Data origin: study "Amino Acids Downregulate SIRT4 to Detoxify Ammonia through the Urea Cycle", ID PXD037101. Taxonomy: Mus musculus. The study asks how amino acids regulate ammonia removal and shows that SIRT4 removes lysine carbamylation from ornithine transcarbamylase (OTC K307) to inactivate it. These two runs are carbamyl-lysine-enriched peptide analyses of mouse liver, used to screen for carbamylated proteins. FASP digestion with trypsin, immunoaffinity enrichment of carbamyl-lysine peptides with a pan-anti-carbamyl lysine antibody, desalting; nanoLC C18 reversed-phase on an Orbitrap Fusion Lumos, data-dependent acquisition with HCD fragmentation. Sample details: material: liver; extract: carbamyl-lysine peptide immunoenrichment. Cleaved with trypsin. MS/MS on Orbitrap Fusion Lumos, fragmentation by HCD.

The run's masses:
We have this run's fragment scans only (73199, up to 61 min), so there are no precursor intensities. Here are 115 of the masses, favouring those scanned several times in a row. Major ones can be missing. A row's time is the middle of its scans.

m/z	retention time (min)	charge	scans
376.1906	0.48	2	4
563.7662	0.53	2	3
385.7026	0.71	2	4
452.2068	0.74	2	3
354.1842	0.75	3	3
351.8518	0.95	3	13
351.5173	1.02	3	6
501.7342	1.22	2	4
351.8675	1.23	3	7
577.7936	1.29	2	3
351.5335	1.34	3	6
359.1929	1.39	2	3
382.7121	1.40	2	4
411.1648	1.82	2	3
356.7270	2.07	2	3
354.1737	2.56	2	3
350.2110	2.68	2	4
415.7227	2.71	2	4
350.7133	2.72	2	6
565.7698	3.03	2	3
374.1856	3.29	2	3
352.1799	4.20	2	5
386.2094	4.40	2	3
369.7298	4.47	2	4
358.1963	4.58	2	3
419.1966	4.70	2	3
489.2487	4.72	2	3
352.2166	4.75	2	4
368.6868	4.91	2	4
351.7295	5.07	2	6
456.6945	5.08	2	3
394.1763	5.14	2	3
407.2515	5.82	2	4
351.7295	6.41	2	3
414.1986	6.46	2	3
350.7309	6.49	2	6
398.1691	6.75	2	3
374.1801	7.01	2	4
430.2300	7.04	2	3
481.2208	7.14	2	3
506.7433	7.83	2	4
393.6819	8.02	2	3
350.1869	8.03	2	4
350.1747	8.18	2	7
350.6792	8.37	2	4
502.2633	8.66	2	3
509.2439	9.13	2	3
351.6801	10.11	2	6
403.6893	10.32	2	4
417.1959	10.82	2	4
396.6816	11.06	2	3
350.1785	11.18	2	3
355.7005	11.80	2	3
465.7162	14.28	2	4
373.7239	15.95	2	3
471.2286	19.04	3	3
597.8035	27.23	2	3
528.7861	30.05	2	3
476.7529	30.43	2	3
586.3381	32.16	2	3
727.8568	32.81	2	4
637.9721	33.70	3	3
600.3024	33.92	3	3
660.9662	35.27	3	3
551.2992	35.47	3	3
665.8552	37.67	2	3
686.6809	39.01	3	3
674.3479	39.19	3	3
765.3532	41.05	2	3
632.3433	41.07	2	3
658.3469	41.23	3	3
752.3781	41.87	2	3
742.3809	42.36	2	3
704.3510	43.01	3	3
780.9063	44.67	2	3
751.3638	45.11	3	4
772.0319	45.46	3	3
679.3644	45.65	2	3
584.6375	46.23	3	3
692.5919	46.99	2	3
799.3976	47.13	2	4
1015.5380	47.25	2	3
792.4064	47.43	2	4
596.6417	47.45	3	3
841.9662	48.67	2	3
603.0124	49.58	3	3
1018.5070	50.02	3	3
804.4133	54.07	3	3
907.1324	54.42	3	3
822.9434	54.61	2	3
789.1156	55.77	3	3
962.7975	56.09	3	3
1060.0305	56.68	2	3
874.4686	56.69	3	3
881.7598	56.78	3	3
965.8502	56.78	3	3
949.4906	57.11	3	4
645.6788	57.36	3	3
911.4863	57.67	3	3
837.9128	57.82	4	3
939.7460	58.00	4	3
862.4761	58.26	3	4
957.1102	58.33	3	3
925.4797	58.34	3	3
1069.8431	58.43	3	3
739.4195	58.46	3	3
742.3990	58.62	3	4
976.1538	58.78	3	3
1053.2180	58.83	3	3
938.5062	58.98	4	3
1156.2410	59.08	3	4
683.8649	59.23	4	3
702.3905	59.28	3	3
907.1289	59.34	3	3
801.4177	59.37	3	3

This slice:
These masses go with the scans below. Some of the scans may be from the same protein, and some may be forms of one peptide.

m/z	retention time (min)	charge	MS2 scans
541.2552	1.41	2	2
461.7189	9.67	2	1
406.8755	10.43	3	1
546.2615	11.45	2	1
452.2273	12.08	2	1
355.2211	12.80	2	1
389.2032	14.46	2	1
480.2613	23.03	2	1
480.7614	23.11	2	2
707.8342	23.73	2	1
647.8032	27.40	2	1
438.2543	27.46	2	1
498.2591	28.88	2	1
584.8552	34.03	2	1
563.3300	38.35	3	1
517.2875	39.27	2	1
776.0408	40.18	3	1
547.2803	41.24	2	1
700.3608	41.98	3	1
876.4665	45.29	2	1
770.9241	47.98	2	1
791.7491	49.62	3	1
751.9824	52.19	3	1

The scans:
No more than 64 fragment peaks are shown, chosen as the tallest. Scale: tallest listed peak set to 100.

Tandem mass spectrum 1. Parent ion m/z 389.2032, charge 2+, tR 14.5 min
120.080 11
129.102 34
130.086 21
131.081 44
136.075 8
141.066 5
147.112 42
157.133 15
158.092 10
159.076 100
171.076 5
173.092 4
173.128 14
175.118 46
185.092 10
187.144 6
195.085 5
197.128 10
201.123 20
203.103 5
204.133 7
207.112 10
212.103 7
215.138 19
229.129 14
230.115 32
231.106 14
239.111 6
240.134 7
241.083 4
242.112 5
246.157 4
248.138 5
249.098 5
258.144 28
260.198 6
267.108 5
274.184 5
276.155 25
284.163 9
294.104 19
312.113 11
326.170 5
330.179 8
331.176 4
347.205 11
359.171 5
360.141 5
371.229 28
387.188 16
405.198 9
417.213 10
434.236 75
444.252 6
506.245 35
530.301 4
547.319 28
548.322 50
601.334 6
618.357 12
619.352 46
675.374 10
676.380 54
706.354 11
Peak assignments: 147.112 (y1 +K), 276.155 (y2 +E), 405.198 (y3 +E), 506.245 (y4 +T), 706.354 (y6 +SL), 159.076 (b2 +AS), 129.102 (y1-H2O), 130.086 (y1-NH3), 258.144 (y2-H2O), 387.188 (y3-H2O), 141.066 (b2-H2O), 131.081 (a2), 360.141 (int. TEE)
Best match: ASLTEEK (high)
Probably co-isolated: TGAISTAR/2 at m/z 388.72, with 175.118 (y1), 230.115 (b3), 246.157 (y2), 347.205 (y3), 434.236 (y4), 547.319 (y5), 618.357 (y6), 675.374 (y7)

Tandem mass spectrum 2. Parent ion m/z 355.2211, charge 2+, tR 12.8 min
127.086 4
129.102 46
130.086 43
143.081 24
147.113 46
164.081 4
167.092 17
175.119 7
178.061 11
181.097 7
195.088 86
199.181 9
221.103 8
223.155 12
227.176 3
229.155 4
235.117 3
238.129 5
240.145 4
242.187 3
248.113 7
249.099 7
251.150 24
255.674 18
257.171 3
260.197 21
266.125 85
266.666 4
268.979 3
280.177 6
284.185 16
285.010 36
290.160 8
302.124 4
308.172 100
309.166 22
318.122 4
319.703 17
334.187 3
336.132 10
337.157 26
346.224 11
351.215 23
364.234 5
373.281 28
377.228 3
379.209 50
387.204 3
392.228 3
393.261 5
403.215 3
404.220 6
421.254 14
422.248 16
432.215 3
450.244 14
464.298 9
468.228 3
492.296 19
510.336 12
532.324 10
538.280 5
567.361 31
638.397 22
Peak assignments: 147.113 (y1 +K), 260.197 (y2 +L), 373.281 (y3 +L), 510.336 (y4 +H), 255.674 (y4^2), 567.361 (y5 +G), 284.185 (y5^2), 638.397 (y6 +A), 319.703 (y6^2), 143.081 (b2 +AA), 337.157 (b4 +GH), 450.244 (b5 +L), 129.102 (y1-H2O), 130.086 (y1-NH3), 242.187 (y2-H2O), 309.166 (a4), 422.248 (a5), 266.125 (int. AGH), 308.172 (int. GHL), 364.234 (int. HLL), 379.209 (int. AGHL), 421.254 (int. GHLL)
Best match: AAGHLLK (high)

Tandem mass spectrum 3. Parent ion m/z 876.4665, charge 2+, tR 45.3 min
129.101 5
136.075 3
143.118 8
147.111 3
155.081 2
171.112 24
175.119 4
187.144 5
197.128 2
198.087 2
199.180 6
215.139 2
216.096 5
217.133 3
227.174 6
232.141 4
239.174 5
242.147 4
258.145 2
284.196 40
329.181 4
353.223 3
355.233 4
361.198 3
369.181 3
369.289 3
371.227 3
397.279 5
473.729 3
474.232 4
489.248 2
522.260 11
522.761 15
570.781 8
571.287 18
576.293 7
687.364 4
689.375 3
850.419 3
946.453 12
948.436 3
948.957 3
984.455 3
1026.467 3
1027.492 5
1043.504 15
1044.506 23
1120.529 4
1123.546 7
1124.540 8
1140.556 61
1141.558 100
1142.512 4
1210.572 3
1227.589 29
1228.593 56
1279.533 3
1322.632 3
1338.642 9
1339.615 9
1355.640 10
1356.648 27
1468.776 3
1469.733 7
Peak assignments: 175.119 (y1 +R), 361.198 (y2 +W), 489.248 (y3 +Q), 576.293 (y4 +S), 689.375 (y5 +I), 946.453 (y7 +PC[+57.0215]), 473.729 (y7^2), 1043.504 (y8 +P), 522.260 (y8^2), 1140.556 (y9 +P), 570.781 (y9^2), 1227.589 (y10 +S), 1355.640 (y11 +Q), 171.112 (b2 +AV), 284.196 (b3 +L), 397.279 (b4 +L), 1026.467 (y8-NH3), 1123.546 (y9-NH3), 1210.572 (y10-NH3), 143.118 (a2), 198.087 (int. QS-H2O), 199.180 (int. LL-CO), 216.096 (int. QS), 227.174 (int. LL), 242.147 (int. LQ), 329.181 (int. LQS), 355.233 (int. LLQ), 522.761 (y8^2 isotope), 1124.540 (y9-NH3 isotope)
Best match: AVLLQSPPPC[+57.0215]ISQWR (high)

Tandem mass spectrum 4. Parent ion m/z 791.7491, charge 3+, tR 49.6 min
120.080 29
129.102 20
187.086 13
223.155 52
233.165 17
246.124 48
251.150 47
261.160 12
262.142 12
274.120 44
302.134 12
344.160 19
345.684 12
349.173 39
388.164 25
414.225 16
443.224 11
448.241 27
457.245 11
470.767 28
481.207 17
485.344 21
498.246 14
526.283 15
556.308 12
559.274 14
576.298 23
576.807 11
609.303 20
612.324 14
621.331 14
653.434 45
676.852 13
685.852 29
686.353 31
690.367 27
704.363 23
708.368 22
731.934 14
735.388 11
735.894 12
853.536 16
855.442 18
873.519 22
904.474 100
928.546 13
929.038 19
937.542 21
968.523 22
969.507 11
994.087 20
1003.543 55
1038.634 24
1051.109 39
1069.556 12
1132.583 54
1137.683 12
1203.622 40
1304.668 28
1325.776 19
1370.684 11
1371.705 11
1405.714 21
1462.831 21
Peak assignments: 262.142 (y2 +DK), 349.173 (y3 +S), 448.241 (y4 +V), 576.298 (y5 +Q), 704.363 (y6 +Q), 904.474 (y8 +IS), 1003.543 (y9 +V), 1132.583 (y10 +E), 1203.622 (y11 +A), 1304.668 (y12 +T), 1405.714 (y13 +T), 251.150 (b2 +HI), 481.207 (b4 +DD), 609.303 (b5 +K), 708.368 (b6 +V), 855.442 (b7 +F), 968.523 (b8 +L), 1069.556 (b9 +T), 621.331 (b11^2 +TA), 1370.684 (b12 +E), 685.852 (b12^2), 735.388 (b13^2 +V), 129.102 (y1-H2O), 559.274 (y5-NH3), 686.353 (y6-H2O), 690.367 (b6-H2O), 345.684 (b6-H2O^2), 526.283 (b9-H2O^2), 576.807 (b10-H2O^2), 612.324 (b11-H2O^2), 676.852 (b12-H2O^2), 223.155 (a2), 233.165 (int. FL-CO), 261.160 (int. FL), 302.134 (int. TAE), 443.224 (int. SQQV), 120.080 (immonium F), 735.894 (b13^2 isotope)
Best match: HIDDKVFLTTAEVISQQVSDK (high)
Probably co-isolated: SWNIQALVHSTVGQSLPAPLKK/3 at m/z 792.12, with 274.120 (b2), 388.164 (b3), 485.344 (y4), 653.434 (y6), 1038.634 (y10), 1325.776 (y13), 1462.831 (y14)

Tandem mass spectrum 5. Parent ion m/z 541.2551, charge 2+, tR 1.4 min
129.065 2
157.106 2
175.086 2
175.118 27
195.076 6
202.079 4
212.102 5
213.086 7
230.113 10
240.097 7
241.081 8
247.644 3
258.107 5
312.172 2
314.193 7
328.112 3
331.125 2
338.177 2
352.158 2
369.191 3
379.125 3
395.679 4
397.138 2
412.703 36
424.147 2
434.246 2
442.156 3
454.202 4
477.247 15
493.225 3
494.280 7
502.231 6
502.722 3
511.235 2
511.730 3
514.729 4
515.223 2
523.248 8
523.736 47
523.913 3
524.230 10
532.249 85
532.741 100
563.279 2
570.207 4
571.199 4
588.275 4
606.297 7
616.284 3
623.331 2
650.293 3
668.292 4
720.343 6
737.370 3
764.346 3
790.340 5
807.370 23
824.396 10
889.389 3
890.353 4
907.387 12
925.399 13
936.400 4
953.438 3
Peak assignments: 175.118 (y1 +R), 494.280 (y3 +YR), 623.331 (y4 +E), 312.172 (y4^2), 737.370 (y5 +N), 369.191 (y5^2), 824.396 (y6 +S), 412.703 (y6^2), 953.438 (y7 +E), 258.107 (b2 +QE), 907.387 (b7), 454.202 (b7^2), 314.193 (y2-NH3), 606.297 (y4-NH3), 720.343 (y5-NH3), 807.370 (y6-NH3), 936.400 (y7-NH3), 240.097 (b2-H2O), 241.081 (b2-NH3), 328.112 (b3-NH3), 442.156 (b4-NH3), 570.207 (b5-H2O), 571.199 (b5-NH3), 889.389 (b7-H2O), 890.353 (b7-NH3), 230.113 (a2), 532.249 (precursor-H2O^2), 532.741 (precursor-NH3^2), 202.079 (int. SN), 331.125 (int. ESN)
Best match: QESNEYRR (high)

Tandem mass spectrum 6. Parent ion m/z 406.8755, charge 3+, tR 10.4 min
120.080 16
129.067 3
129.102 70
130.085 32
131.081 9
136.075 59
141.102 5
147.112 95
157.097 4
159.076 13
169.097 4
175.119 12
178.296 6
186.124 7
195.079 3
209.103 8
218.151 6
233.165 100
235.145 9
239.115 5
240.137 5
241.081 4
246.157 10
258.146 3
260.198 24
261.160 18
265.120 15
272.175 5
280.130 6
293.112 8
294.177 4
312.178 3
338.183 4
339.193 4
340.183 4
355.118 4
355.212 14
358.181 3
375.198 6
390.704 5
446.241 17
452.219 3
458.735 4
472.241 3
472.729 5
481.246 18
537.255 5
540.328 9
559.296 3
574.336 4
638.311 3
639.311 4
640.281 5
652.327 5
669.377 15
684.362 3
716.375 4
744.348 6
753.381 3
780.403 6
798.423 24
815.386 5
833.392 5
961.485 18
Peak assignments: 147.112 (y1 +K), 218.151 (y2 +A), 355.212 (y3 +H), 540.328 (y4 +K[+57.0215]), 669.377 (y5 +E), 798.423 (y6 +E), 961.485 (y7 +Y), 481.246 (y7^2), 559.296 (y9^2 +GV), 159.076 (b2 +TG), 258.146 (b3 +V), 130.085 (y1-NH3), 338.183 (y3-NH3), 780.403 (y6-H2O), 390.704 (y6-H2O^2), 472.241 (y7-H2O^2), 472.729 (y7-NH3^2), 240.137 (b3-H2O), 131.081 (a2), 157.097 (int. GV), 209.103 (int. HA), 136.075 (immonium Y)
Best match: TGVYEEK[+57.0215]HAK (medium)

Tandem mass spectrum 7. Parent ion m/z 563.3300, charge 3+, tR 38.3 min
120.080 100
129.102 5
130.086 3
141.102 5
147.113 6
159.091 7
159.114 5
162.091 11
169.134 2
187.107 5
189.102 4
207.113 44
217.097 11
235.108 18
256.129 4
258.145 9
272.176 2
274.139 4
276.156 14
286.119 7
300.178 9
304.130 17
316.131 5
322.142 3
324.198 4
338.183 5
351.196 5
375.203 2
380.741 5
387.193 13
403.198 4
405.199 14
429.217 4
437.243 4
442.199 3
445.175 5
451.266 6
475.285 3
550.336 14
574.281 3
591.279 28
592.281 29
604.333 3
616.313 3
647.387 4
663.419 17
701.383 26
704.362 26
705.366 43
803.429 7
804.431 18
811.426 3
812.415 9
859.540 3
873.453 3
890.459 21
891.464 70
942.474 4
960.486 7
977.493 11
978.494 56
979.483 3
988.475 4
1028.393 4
Peak assignments: 147.113 (y1 +K), 475.285 (y4 +NTL), 604.333 (y5 +E), 701.383 (y6 +P), 351.196 (y6^2), 338.183 (b3 +ISH), 451.266 (b4 +L), 550.336 (b5 +V), 663.419 (b6 +L), 380.741 (b7^2 +P), 859.540 (b8 +V), 129.102 (y1-H2O), 130.086 (y1-NH3), 811.426 (y7-H2O), 812.415 (y7-NH3)
Best match: ISHLVLPVQPENTLK (fairly high)
Probably co-isolated: FSSVLWEEK/2 at m/z 562.79, with 235.108 (b2), 276.156 (y2), 322.142 (b3), 405.199 (y3), 591.279 (y4), 704.362 (y5), 803.429 (y6), 890.459 (y7), 977.493 (y8)

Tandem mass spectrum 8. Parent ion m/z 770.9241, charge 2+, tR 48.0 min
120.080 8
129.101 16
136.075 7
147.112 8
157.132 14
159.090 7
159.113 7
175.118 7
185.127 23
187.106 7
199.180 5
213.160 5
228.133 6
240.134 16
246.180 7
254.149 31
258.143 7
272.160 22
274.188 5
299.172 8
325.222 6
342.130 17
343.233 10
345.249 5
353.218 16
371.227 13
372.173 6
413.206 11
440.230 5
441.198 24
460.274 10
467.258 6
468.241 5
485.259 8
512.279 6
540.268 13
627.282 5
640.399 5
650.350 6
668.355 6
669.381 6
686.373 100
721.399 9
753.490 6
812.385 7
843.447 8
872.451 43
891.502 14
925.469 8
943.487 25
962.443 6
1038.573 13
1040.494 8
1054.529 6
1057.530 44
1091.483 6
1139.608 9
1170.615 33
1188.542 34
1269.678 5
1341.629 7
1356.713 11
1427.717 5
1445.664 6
Peak assignments: 147.112 (y1 +K), 246.180 (y2 +V), 345.249 (y3 +V), 460.274 (y4 +D), 686.373 (y6 +PE), 872.451 (y7 +W), 943.487 (y8 +A), 1057.530 (y9 +N), 1170.615 (y10 +L), 1269.678 (y11 +V), 1356.713 (y12 +S), 185.127 (b2 +IA), 272.160 (b3 +S), 371.227 (b4 +V), 129.101 (y1-H2O), 668.355 (y6-H2O), 925.469 (y8-H2O), 1040.494 (y9-NH3), 254.149 (b3-H2O), 353.218 (b4-H2O), 157.132 (a2), 343.233 (a4), 159.113 (int. SV-CO), 187.106 (int. SV), 213.160 (int. VL), 228.133 (int. LN), 240.134 (int. ASV-H2O), 258.143 (int. ASV), 299.172 (int. LNA), 342.130 (int. PED), 441.198 (int. PEDV), 540.268 (int. PEDVV), 159.090 (immonium W)
Best match: IASVLNAWPEDVVK (high)

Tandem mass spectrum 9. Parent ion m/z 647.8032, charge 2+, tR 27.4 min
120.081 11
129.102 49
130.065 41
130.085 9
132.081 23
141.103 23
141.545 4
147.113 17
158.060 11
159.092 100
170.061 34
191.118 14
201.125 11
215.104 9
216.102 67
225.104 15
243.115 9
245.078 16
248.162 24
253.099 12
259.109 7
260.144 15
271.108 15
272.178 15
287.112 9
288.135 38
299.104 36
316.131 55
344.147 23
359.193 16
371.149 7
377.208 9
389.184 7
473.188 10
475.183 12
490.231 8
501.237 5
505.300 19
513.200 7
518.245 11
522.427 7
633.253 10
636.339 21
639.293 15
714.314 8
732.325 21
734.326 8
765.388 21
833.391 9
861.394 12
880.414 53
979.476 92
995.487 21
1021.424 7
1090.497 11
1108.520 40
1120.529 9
Peak assignments: 147.113 (y1 +K), 248.162 (y2 +T), 377.208 (y3 +E), 505.300 (y4 +K), 636.339 (y5 +M), 765.388 (y6 +E), 880.414 (y7 +D), 979.476 (y8 +V), 1108.520 (y9 +E), 316.131 (b2 +WE), 129.102 (y1-H2O), 130.085 (y1-NH3), 359.193 (y3-H2O), 1090.497 (y9-H2O), 288.135 (a2), 639.293 (precursor-NH3^2), 215.104 (int. VD), 245.078 (int. DE), 260.144 (int. MK), 344.147 (int. EVD), 473.188 (int. EVDE), 159.092 (immonium W)
Best match: WEVDEMKETK (high)

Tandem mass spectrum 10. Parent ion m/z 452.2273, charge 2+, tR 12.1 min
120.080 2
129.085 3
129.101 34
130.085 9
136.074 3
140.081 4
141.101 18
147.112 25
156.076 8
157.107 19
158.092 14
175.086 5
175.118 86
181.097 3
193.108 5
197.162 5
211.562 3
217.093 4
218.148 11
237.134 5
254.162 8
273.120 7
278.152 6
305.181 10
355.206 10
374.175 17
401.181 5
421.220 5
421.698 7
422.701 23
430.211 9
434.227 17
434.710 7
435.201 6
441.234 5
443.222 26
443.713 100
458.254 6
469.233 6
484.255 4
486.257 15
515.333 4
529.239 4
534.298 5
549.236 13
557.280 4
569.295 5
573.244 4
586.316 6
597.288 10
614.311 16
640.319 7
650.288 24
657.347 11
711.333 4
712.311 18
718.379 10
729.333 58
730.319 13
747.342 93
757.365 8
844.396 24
Peak assignments: 175.118 (y1 +R), 549.236 (y4 +MQD), 650.288 (y5 +T), 747.342 (y6 +P), 374.175 (y6^2), 254.162 (b2 +RP), 355.206 (b3 +T), 486.257 (b4 +M), 614.311 (b5 +Q), 729.333 (b6 +D), 157.107 (y1-H2O), 158.092 (y1-NH3), 273.120 (y2-NH3), 401.181 (y3-NH3), 730.319 (y6-NH3), 237.134 (b2-NH3), 597.288 (b5-NH3), 711.333 (b6-H2O), 712.311 (b6-NH3), 458.254 (a4), 443.222 (precursor-H2O^2), 443.713 (precursor-NH3^2)
Best match: RPTMQDR (high)

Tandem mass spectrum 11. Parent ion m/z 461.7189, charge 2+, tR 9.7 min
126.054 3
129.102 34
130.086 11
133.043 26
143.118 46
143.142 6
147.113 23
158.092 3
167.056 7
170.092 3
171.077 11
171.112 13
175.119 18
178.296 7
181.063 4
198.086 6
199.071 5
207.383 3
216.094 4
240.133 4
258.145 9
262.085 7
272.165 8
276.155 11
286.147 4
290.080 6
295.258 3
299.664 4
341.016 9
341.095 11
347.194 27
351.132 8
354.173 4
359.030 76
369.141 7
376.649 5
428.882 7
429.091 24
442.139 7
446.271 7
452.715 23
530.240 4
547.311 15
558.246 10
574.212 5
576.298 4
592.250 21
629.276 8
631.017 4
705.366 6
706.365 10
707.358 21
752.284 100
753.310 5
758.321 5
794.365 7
Peak assignments: 147.113 (y1 +K), 276.155 (y2 +E), 347.194 (y3 +A), 547.311 (y5 +TV), 354.173 (y6^2 +C[+57.0215]), 794.365 (y7 +S), 216.094 (b2 +QS), 129.102 (y1-H2O), 130.086 (y1-NH3), 258.145 (y2-H2O), 198.086 (b2-H2O), 199.071 (b2-NH3), 629.276 (b6-H2O), 758.321 (b7-H2O), 452.715 (precursor-H2O^2), 133.043 (immonium C(cam))
Best match: QSC[+57.0215]TVAEK (high)

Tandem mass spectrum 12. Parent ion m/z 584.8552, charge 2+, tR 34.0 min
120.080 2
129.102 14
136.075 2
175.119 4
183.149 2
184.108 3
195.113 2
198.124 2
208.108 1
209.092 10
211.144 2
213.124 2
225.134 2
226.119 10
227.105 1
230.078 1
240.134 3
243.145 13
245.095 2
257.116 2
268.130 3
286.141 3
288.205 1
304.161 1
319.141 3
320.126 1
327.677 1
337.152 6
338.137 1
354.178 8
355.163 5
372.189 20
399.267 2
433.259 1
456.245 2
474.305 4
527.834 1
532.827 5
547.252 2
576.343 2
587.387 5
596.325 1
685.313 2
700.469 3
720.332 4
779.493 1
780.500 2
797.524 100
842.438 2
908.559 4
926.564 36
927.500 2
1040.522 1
Peak assignments: 175.119 (y1 +R), 288.205 (y2 +L), 474.305 (y4 +SV), 587.387 (y5 +L), 700.469 (y6 +I), 797.524 (y7 +P), 399.267 (y7^2), 926.564 (y8 +E), 527.834 (y9^2 +K), 243.145 (b2 +NK), 372.189 (b3 +E), 780.500 (y7-NH3), 908.559 (y8-H2O), 225.134 (b2-H2O), 226.119 (b2-NH3), 354.178 (b3-H2O), 355.163 (b3-NH3), 576.343 (precursor-NH3^2), 183.149 (int. PI-CO), 209.092 (int. EP-H2O), 211.144 (int. PI), 227.105 (int. EP)
Best match: NKEPILSVLR (high)

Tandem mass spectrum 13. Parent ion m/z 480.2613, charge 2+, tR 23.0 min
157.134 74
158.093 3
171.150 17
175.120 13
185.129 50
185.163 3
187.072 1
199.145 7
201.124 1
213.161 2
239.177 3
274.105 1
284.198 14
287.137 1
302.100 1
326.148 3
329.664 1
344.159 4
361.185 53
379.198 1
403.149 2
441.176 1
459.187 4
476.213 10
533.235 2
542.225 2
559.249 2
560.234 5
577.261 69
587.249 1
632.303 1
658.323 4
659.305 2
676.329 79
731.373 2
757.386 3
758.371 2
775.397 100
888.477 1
Peak assignments: 175.120 (y1 +R), 361.185 (y3 +GE), 476.213 (y4 +D), 577.261 (y5 +T), 676.329 (y6 +V), 775.397 (y7 +V), 888.477 (y8 +I), 185.129 (b2 +AI), 284.198 (b3 +V), 158.093 (y1-NH3), 287.137 (y2-NH3), 344.159 (y3-NH3), 459.187 (y4-NH3), 559.249 (y5-H2O), 560.234 (y5-NH3), 658.323 (y6-H2O), 659.305 (y6-NH3), 329.664 (y6-H2O^2), 757.386 (y7-H2O), 758.371 (y7-NH3), 379.198 (y7-H2O^2), 157.134 (a2), 171.150 (int. VV-CO), 187.072 (int. GE), 199.145 (int. VV), 201.124 (int. VT), 213.161 (int. IV), 274.105 (int. TDG), 302.100 (int. DGE), 403.149 (int. TDGE)
Best match: AIVVTDGER (high)

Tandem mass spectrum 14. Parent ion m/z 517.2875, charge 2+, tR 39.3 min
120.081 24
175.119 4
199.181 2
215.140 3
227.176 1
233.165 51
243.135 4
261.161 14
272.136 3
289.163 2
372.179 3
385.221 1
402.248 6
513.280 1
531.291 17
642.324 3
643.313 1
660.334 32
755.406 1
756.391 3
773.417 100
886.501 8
Peak assignments: 175.119 (y1 +R), 289.163 (y2 +N), 402.248 (y3 +I), 531.291 (y4 +E), 660.334 (y5 +E), 773.417 (y6 +L), 886.501 (y7 +I), 261.161 (b2 +FI), 272.136 (y2-NH3), 385.221 (y3-NH3), 513.280 (y4-H2O), 642.324 (y5-H2O), 643.313 (y5-NH3), 755.406 (y6-H2O), 756.391 (y6-NH3), 233.165 (a2), 199.181 (int. IL-CO), 215.140 (int. LE-CO), 227.176 (int. IL), 243.135 (int. LE), 372.179 (int. LEE), 120.081 (immonium F)
Best match: FILEEINR (high)

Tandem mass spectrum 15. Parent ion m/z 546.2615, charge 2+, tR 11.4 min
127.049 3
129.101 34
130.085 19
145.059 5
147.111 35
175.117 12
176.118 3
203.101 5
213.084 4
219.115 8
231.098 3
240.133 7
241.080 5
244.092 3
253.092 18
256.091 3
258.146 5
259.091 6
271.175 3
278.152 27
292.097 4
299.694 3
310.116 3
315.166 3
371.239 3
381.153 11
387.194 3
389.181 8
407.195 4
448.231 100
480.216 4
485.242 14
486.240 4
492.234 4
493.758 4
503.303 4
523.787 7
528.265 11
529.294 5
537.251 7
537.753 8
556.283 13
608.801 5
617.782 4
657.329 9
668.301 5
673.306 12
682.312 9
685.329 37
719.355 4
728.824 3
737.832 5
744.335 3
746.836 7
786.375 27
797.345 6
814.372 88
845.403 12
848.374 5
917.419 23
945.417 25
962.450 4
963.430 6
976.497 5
Peak assignments: 147.111 (y1 +K), 278.152 (y2 +M), 407.195 (y3 +E), 485.242 (b4), 556.283 (b5 +A), 685.329 (b6 +E), 814.372 (b7 +E), 945.417 (b8 +M), 129.101 (y1-H2O), 130.085 (y1-NH3), 389.181 (y3-H2O), 917.419 (y8-H2O), 668.301 (b6-NH3), 797.345 (b7-NH3), 657.329 (a6), 786.375 (a7), 537.251 (precursor-H2O^2), 537.753 (precursor-NH3^2), 231.098 (int. EE-CO), 241.080 (int. EE-H2O), 259.091 (int. EE)
Best match: RAQEAEEMK (fairly high)

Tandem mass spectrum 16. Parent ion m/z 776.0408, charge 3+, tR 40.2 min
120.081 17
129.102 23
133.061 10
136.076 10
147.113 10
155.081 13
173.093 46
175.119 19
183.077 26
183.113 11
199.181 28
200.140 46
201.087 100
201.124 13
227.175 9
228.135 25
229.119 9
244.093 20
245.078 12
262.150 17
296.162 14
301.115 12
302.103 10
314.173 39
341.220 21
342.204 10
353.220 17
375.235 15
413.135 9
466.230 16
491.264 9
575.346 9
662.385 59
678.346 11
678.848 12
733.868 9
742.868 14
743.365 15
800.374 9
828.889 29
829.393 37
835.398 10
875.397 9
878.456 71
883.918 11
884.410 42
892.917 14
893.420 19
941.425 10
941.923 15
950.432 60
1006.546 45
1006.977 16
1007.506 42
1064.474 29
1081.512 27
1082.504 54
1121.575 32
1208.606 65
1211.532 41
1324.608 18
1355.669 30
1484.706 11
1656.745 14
Peak assignments: 175.119 (y1 +R), 262.150 (y2 +S), 375.235 (y3 +L), 575.346 (y5 +SL), 662.385 (y6 +S), 878.456 (y8 +TD), 1006.546 (y9 +K), 1121.575 (y10 +D), 1208.606 (y11 +S), 1355.669 (y12 +F), 678.346 (y12^2), 1484.706 (y13 +E), 742.868 (y13^2), 800.374 (y14^2 +D), 1656.745 (y15 +G), 828.889 (y15^2), 892.917 (y16^2 +Q), 950.432 (y17^2 +D), 1006.977 (y18^2 +I), 201.087 (b2 +EA), 314.173 (b3 +L), 733.868 (y13-H2O^2), 883.918 (y16-H2O^2), 884.410 (y16-NH3^2), 941.425 (y17-H2O^2), 941.923 (y17-NH3^2), 183.077 (b2-H2O), 296.162 (b3-H2O), 173.093 (a2), 183.113 (int. SL-H2O), 199.181 (int. LI-CO), 201.124 (int. SL), 227.175 (int. LI), 229.119 (int. ID), 244.093 (int. DQ), 245.078 (int. DE), 301.115 (int. DQG), 342.204 (int. LID), 120.081 (immonium F), 678.848 (y12^2 isotope), 743.365 (y13^2 isotope), 829.393 (y15^2 isotope), 893.420 (y16^2 isotope)
Best match: EALIDQGDEFSDKTDSSLLSR (high)

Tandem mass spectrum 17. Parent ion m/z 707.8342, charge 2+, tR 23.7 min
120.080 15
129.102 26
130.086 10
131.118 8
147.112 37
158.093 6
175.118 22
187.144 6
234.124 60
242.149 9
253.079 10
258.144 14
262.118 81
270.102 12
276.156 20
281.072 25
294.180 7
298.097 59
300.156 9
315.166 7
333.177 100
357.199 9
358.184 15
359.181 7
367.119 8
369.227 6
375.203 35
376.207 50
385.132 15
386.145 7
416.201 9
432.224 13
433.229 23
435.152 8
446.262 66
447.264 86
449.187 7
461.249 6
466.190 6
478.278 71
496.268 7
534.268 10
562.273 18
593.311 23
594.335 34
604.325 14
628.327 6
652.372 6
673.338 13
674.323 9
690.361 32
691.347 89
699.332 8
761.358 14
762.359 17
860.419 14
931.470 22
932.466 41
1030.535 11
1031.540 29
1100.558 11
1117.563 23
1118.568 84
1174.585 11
Peak assignments: 175.118 (y1 +R), 674.323 (y5), 761.358 (y6 +S), 860.419 (y7 +V), 931.470 (y8 +A), 1030.535 (y9 +V), 1117.563 (y10 +S), 298.097 (b2 +C[+57.0215]H), 385.132 (b3 +S), 158.093 (y1-NH3), 1100.558 (y10-NH3), 367.119 (b3-H2O), 466.190 (b4-H2O), 270.102 (a2), 699.332 (precursor-NH3^2)
Best match: C[+57.0215]HSVAVSPC[+57.0215]IER (high)

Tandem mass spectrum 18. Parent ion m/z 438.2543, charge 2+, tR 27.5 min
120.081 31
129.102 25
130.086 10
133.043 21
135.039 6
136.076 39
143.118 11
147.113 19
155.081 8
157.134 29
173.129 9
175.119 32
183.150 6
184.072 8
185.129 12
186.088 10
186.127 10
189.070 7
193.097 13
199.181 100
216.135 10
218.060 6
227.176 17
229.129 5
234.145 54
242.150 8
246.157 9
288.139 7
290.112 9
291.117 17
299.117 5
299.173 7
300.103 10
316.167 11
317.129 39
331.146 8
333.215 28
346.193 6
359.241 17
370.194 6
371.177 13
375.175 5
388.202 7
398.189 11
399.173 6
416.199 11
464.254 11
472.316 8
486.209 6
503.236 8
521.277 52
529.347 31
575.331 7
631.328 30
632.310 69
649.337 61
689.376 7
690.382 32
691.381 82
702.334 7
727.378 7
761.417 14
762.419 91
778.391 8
Peak assignments: 147.113 (y1 +K), 234.145 (y2 +S), 333.215 (y3 +V), 464.254 (y4 +M), 521.277 (y5 +G), 649.337 (y6 +Q), 762.419 (y7 +L), 227.176 (b2 +LL), 129.102 (y1-H2O), 130.086 (y1-NH3), 216.135 (y2-H2O), 631.328 (y6-H2O), 632.310 (y6-NH3), 316.167 (y6-H2O^2), 199.181 (a2), 186.088 (int. QG), 189.070 (int. GM), 242.150 (int. LQ), 288.139 (int. GMV), 299.173 (int. LQG), 317.129 (int. QGM), 416.199 (int. QGMV)
Best match: LLQGMVSK (high)

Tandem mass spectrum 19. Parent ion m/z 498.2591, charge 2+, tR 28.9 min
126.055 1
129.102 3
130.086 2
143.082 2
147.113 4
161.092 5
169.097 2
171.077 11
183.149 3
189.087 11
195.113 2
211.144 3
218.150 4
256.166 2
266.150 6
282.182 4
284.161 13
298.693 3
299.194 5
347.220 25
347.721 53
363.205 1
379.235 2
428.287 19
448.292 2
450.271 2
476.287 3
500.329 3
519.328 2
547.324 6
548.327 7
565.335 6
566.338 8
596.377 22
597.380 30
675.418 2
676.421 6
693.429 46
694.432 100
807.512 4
Peak assignments: no assignments
Best match: not identified

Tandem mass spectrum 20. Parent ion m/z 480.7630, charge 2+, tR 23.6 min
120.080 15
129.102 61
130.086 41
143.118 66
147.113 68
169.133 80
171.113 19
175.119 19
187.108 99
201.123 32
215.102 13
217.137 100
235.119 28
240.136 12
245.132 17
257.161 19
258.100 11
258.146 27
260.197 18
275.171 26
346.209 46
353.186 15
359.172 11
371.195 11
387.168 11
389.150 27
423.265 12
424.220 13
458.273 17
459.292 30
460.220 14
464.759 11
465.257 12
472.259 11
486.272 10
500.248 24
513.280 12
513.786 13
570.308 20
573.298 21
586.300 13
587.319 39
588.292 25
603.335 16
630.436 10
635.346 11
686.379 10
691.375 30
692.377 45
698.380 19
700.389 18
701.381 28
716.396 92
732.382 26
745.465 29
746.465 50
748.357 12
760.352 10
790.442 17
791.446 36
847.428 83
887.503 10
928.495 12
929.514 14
Peak assignments: 147.113 (y1 +K), 275.171 (y2 +Q), 346.209 (y3 +A), 459.292 (y4 +I), 716.396 (y6 +EQ), 847.428 (y7 +M), 424.220 (y7^2), 245.132 (b2 +IM), 129.102 (y1-H2O), 130.086 (y1-NH3), 257.161 (y2-H2O), 258.146 (y2-NH3), 698.380 (y6-H2O), 217.137 (a2), 371.195 (int. EQI), 389.150 (int. MEQ)
Best match: IMEQIAQK (high)

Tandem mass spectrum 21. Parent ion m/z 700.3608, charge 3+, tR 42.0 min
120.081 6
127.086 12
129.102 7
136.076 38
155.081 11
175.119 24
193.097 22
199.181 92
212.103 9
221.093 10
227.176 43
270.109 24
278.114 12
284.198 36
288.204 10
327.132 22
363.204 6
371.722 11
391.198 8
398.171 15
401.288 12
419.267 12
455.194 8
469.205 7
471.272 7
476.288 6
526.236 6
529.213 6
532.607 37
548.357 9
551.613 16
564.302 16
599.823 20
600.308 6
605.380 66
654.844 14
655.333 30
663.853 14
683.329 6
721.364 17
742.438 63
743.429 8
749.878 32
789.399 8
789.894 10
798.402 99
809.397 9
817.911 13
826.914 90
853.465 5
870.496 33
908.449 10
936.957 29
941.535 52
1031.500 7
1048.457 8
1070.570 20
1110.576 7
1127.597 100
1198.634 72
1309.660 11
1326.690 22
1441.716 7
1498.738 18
Peak assignments: 175.119 (y1 +R), 288.204 (y2 +L), 401.288 (y3 +L), 548.357 (y4 +F), 605.380 (y5 +G), 742.438 (y6 +H), 371.722 (y6^2), 870.496 (y7 +Q), 941.535 (y8 +A), 471.272 (y8^2), 1070.570 (y9 +E), 1127.597 (y10 +G), 564.302 (y10^2), 1198.634 (y11 +A), 599.823 (y11^2), 1326.690 (y12 +Q), 663.853 (y12^2), 1441.716 (y13 +D), 721.364 (y13^2), 1498.738 (y14 +G), 749.878 (y14^2), 798.402 (y15^2 +P), 826.914 (y16^2 +G), 908.449 (y17^2 +Y), 936.957 (y18^2 +G), 227.176 (b2 +LL), 284.198 (b3 +G), 853.465 (y7-NH3), 1110.576 (y10-NH3), 1309.660 (y12-NH3), 654.844 (y12-H2O^2), 655.333 (y12-NH3^2), 789.399 (y15-H2O^2), 789.894 (y15-NH3^2), 817.911 (y16-H2O^2), 199.181 (a2), 127.086 (int. GP-CO), 155.081 (int. GP), 193.097 (int. GY-CO), 212.103 (int. GPG), 221.093 (int. GY), 270.109 (int. PGD), 278.114 (int. GYG), 327.132 (int. GPGD), 391.198 (int. LGYG), 398.171 (int. PGDQ), 469.205 (int. PGDQA), 120.081 (immonium F), 136.076 (immonium Y)
Best match: LLGYGPGDQAGEAQHGFLLR (high)

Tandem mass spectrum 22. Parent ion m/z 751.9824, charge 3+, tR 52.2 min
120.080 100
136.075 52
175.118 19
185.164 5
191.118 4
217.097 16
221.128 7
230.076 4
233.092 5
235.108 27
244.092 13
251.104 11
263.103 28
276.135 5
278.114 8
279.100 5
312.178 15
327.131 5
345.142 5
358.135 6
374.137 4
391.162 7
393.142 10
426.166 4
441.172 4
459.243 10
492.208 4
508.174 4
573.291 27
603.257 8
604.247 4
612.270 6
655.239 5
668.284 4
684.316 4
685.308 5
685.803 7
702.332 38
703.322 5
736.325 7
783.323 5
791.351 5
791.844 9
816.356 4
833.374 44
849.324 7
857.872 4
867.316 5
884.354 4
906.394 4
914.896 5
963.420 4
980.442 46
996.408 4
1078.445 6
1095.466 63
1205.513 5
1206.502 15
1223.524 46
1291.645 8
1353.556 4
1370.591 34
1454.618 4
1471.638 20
Peak assignments: 175.118 (y1 +R), 312.178 (y2 +H), 459.243 (y3 +F), 573.291 (y4 +N), 702.332 (y5 +E), 833.374 (y6 +M), 980.442 (y7 +F), 1095.466 (y8 +D), 1223.524 (y9 +Q), 612.270 (y9^2), 1370.591 (y10 +F), 685.803 (y10^2), 1471.638 (y11 +T), 736.325 (y11^2), 857.872 (y13^2 +DQ), 914.896 (y14^2 +N), 996.408 (y15^2 +Y), 263.103 (b2 +FD), 426.166 (b3 +Y), 655.239 (b5 +ND), 884.354 (b7 +QT), 684.316 (y5-H2O), 685.308 (y5-NH3), 816.356 (y6-NH3), 963.420 (y7-NH3), 1078.445 (y8-NH3), 1205.513 (y9-H2O), 1206.502 (y9-NH3), 603.257 (y9-H2O^2), 1353.556 (y10-NH3), 1454.618 (y11-NH3), 791.351 (y12-H2O^2), 791.844 (y12-NH3^2), 867.316 (b7-NH3), 235.108 (a2), 230.076 (int. ND), 244.092 (int. DQ), 251.104 (int. DY-CO), 276.135 (int. FQ), 278.114 (int. YN), 279.100 (int. DY), 327.131 (int. DQT-H2O), 345.142 (int. DQT), 358.135 (int. NDQ), 391.162 (int. FQD), 393.142 (int. DYN), 492.208 (int. DQTF), 120.080 (immonium F), 136.075 (immonium Y)
Best match: FDYNDQTFQDFMENFHR (high)

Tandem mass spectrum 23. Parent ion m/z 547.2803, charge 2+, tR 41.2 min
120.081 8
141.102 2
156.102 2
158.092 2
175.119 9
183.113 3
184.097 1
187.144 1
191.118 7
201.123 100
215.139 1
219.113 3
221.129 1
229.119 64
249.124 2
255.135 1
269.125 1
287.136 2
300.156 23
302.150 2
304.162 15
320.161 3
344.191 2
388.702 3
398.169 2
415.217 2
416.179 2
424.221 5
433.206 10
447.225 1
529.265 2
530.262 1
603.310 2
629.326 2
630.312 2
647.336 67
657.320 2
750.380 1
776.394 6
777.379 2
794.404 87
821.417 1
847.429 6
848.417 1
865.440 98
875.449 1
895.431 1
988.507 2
Peak assignments: 175.119 (y1 +R), 304.162 (y2 +E), 433.206 (y3 +E), 647.336 (y5 +TL), 794.404 (y6 +F), 865.440 (y7 +A), 229.119 (b2 +DL), 300.156 (b3 +A), 447.225 (b4 +F), 158.092 (y1-NH3), 287.136 (y2-NH3), 416.179 (y3-NH3), 529.265 (y4-NH3), 629.326 (y5-H2O), 630.312 (y5-NH3), 776.394 (y6-H2O), 777.379 (y6-NH3), 388.702 (y6-H2O^2), 847.429 (y7-H2O), 848.417 (y7-NH3), 424.221 (y7-H2O^2), 530.262 (b5-H2O), 201.123 (a2), 187.144 (int. TL-CO), 191.118 (int. AF-CO), 215.139 (int. TL), 219.113 (int. AF), 221.129 (int. FT-CO), 249.124 (int. FT), 302.150 (int. AFT-H2O), 320.161 (int. AFT), 120.081 (immonium F)
Best match: DLAFTLEER (high)

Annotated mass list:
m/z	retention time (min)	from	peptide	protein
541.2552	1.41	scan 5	QESNEYRR	Vim
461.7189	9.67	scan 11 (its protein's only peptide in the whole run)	QSC[+57.0215]TVAEK	Ipo4 (rests on one peptide)
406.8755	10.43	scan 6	TGVYEEK[+57.0215]HAK (uncertain)	Canx, if the peptide is right
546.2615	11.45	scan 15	RAQEAEEMK	Tor1aip1
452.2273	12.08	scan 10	RPTMQDR	Cyp2c70
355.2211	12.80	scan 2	AAGHLLK	Mettl26
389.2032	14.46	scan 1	ASLTEEK	Me1 (or a close relative)
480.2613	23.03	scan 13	AIVVTDGER	Me1
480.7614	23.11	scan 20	IMEQIAQK	Slc22a1
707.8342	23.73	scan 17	C[+57.0215]HSVAVSPC[+57.0215]IER	Nmi
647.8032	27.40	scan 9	WEVDEMKETK	Canx
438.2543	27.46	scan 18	LLQGMVSK	Slc22a1
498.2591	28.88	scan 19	no label	-
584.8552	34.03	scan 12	NKEPILSVLR	Mettl26
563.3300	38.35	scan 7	ISHLVLPVQPENTLK	Tor1aip1
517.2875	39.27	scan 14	FILEEINR	Cyp2c70
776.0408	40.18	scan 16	EALIDQGDEFSDKTDSSLLSR	Cyp2c70
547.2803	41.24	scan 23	DLAFTLEER	Me1
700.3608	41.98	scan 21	LLGYGPGDQAGEAQHGFLLR	Cmpk2
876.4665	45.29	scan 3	AVLLQSPPPC[+57.0215]ISQWR	Cmpk2
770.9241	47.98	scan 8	IASVLNAWPEDVVK	Me1
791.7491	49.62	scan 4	HIDDKVFLTTAEVISQQVSDK	Me1
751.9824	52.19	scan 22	FDYNDQTFQDFMENFHR	Cyp2c70

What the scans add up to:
- Scans 1, 4, 8, 13 and 23: 5 peptides of NADP-dependent malic enzyme (Me1, P06801). These scans cover residues 27-35, 133-155, 345-351 and 472-492 of its 572 residues. 1 of the peptides could also come from a close relative.
- Scans 2 and 12: 2 peptides of Methyltransferase-like 26 (Mettl26, Q9DCS2). These scans cover residues 10-19 and 125-131 of its 204 residues.
- Scans 3 and 21: 2 peptides of UMP-CMP kinase 2, mitochondrial (Cmpk2, Q3U5Q7). These scans cover residues 115-134 and 278-292 of its 447 residues.
- Scans 7 and 15: 2 peptides of Torsin-1A-interacting protein 1 (Tor1aip1, Q921T2). These scans cover residues 115-123 and 576-590 of its 595 residues.
- Scans 10, 14, 16 and 22: 4 peptides of Cytochrome P450 2C70 (Cyp2c70, Q91W64). These scans cover residues 85-105, 187-203, 242-249 and 335-341 of its 489 residues.
- Scans 18 and 20: 2 peptides of Solute carrier family 22 member 1 (Slc22a1, O08966). These scans cover residues 208-215 and 302-309 of its 556 residues.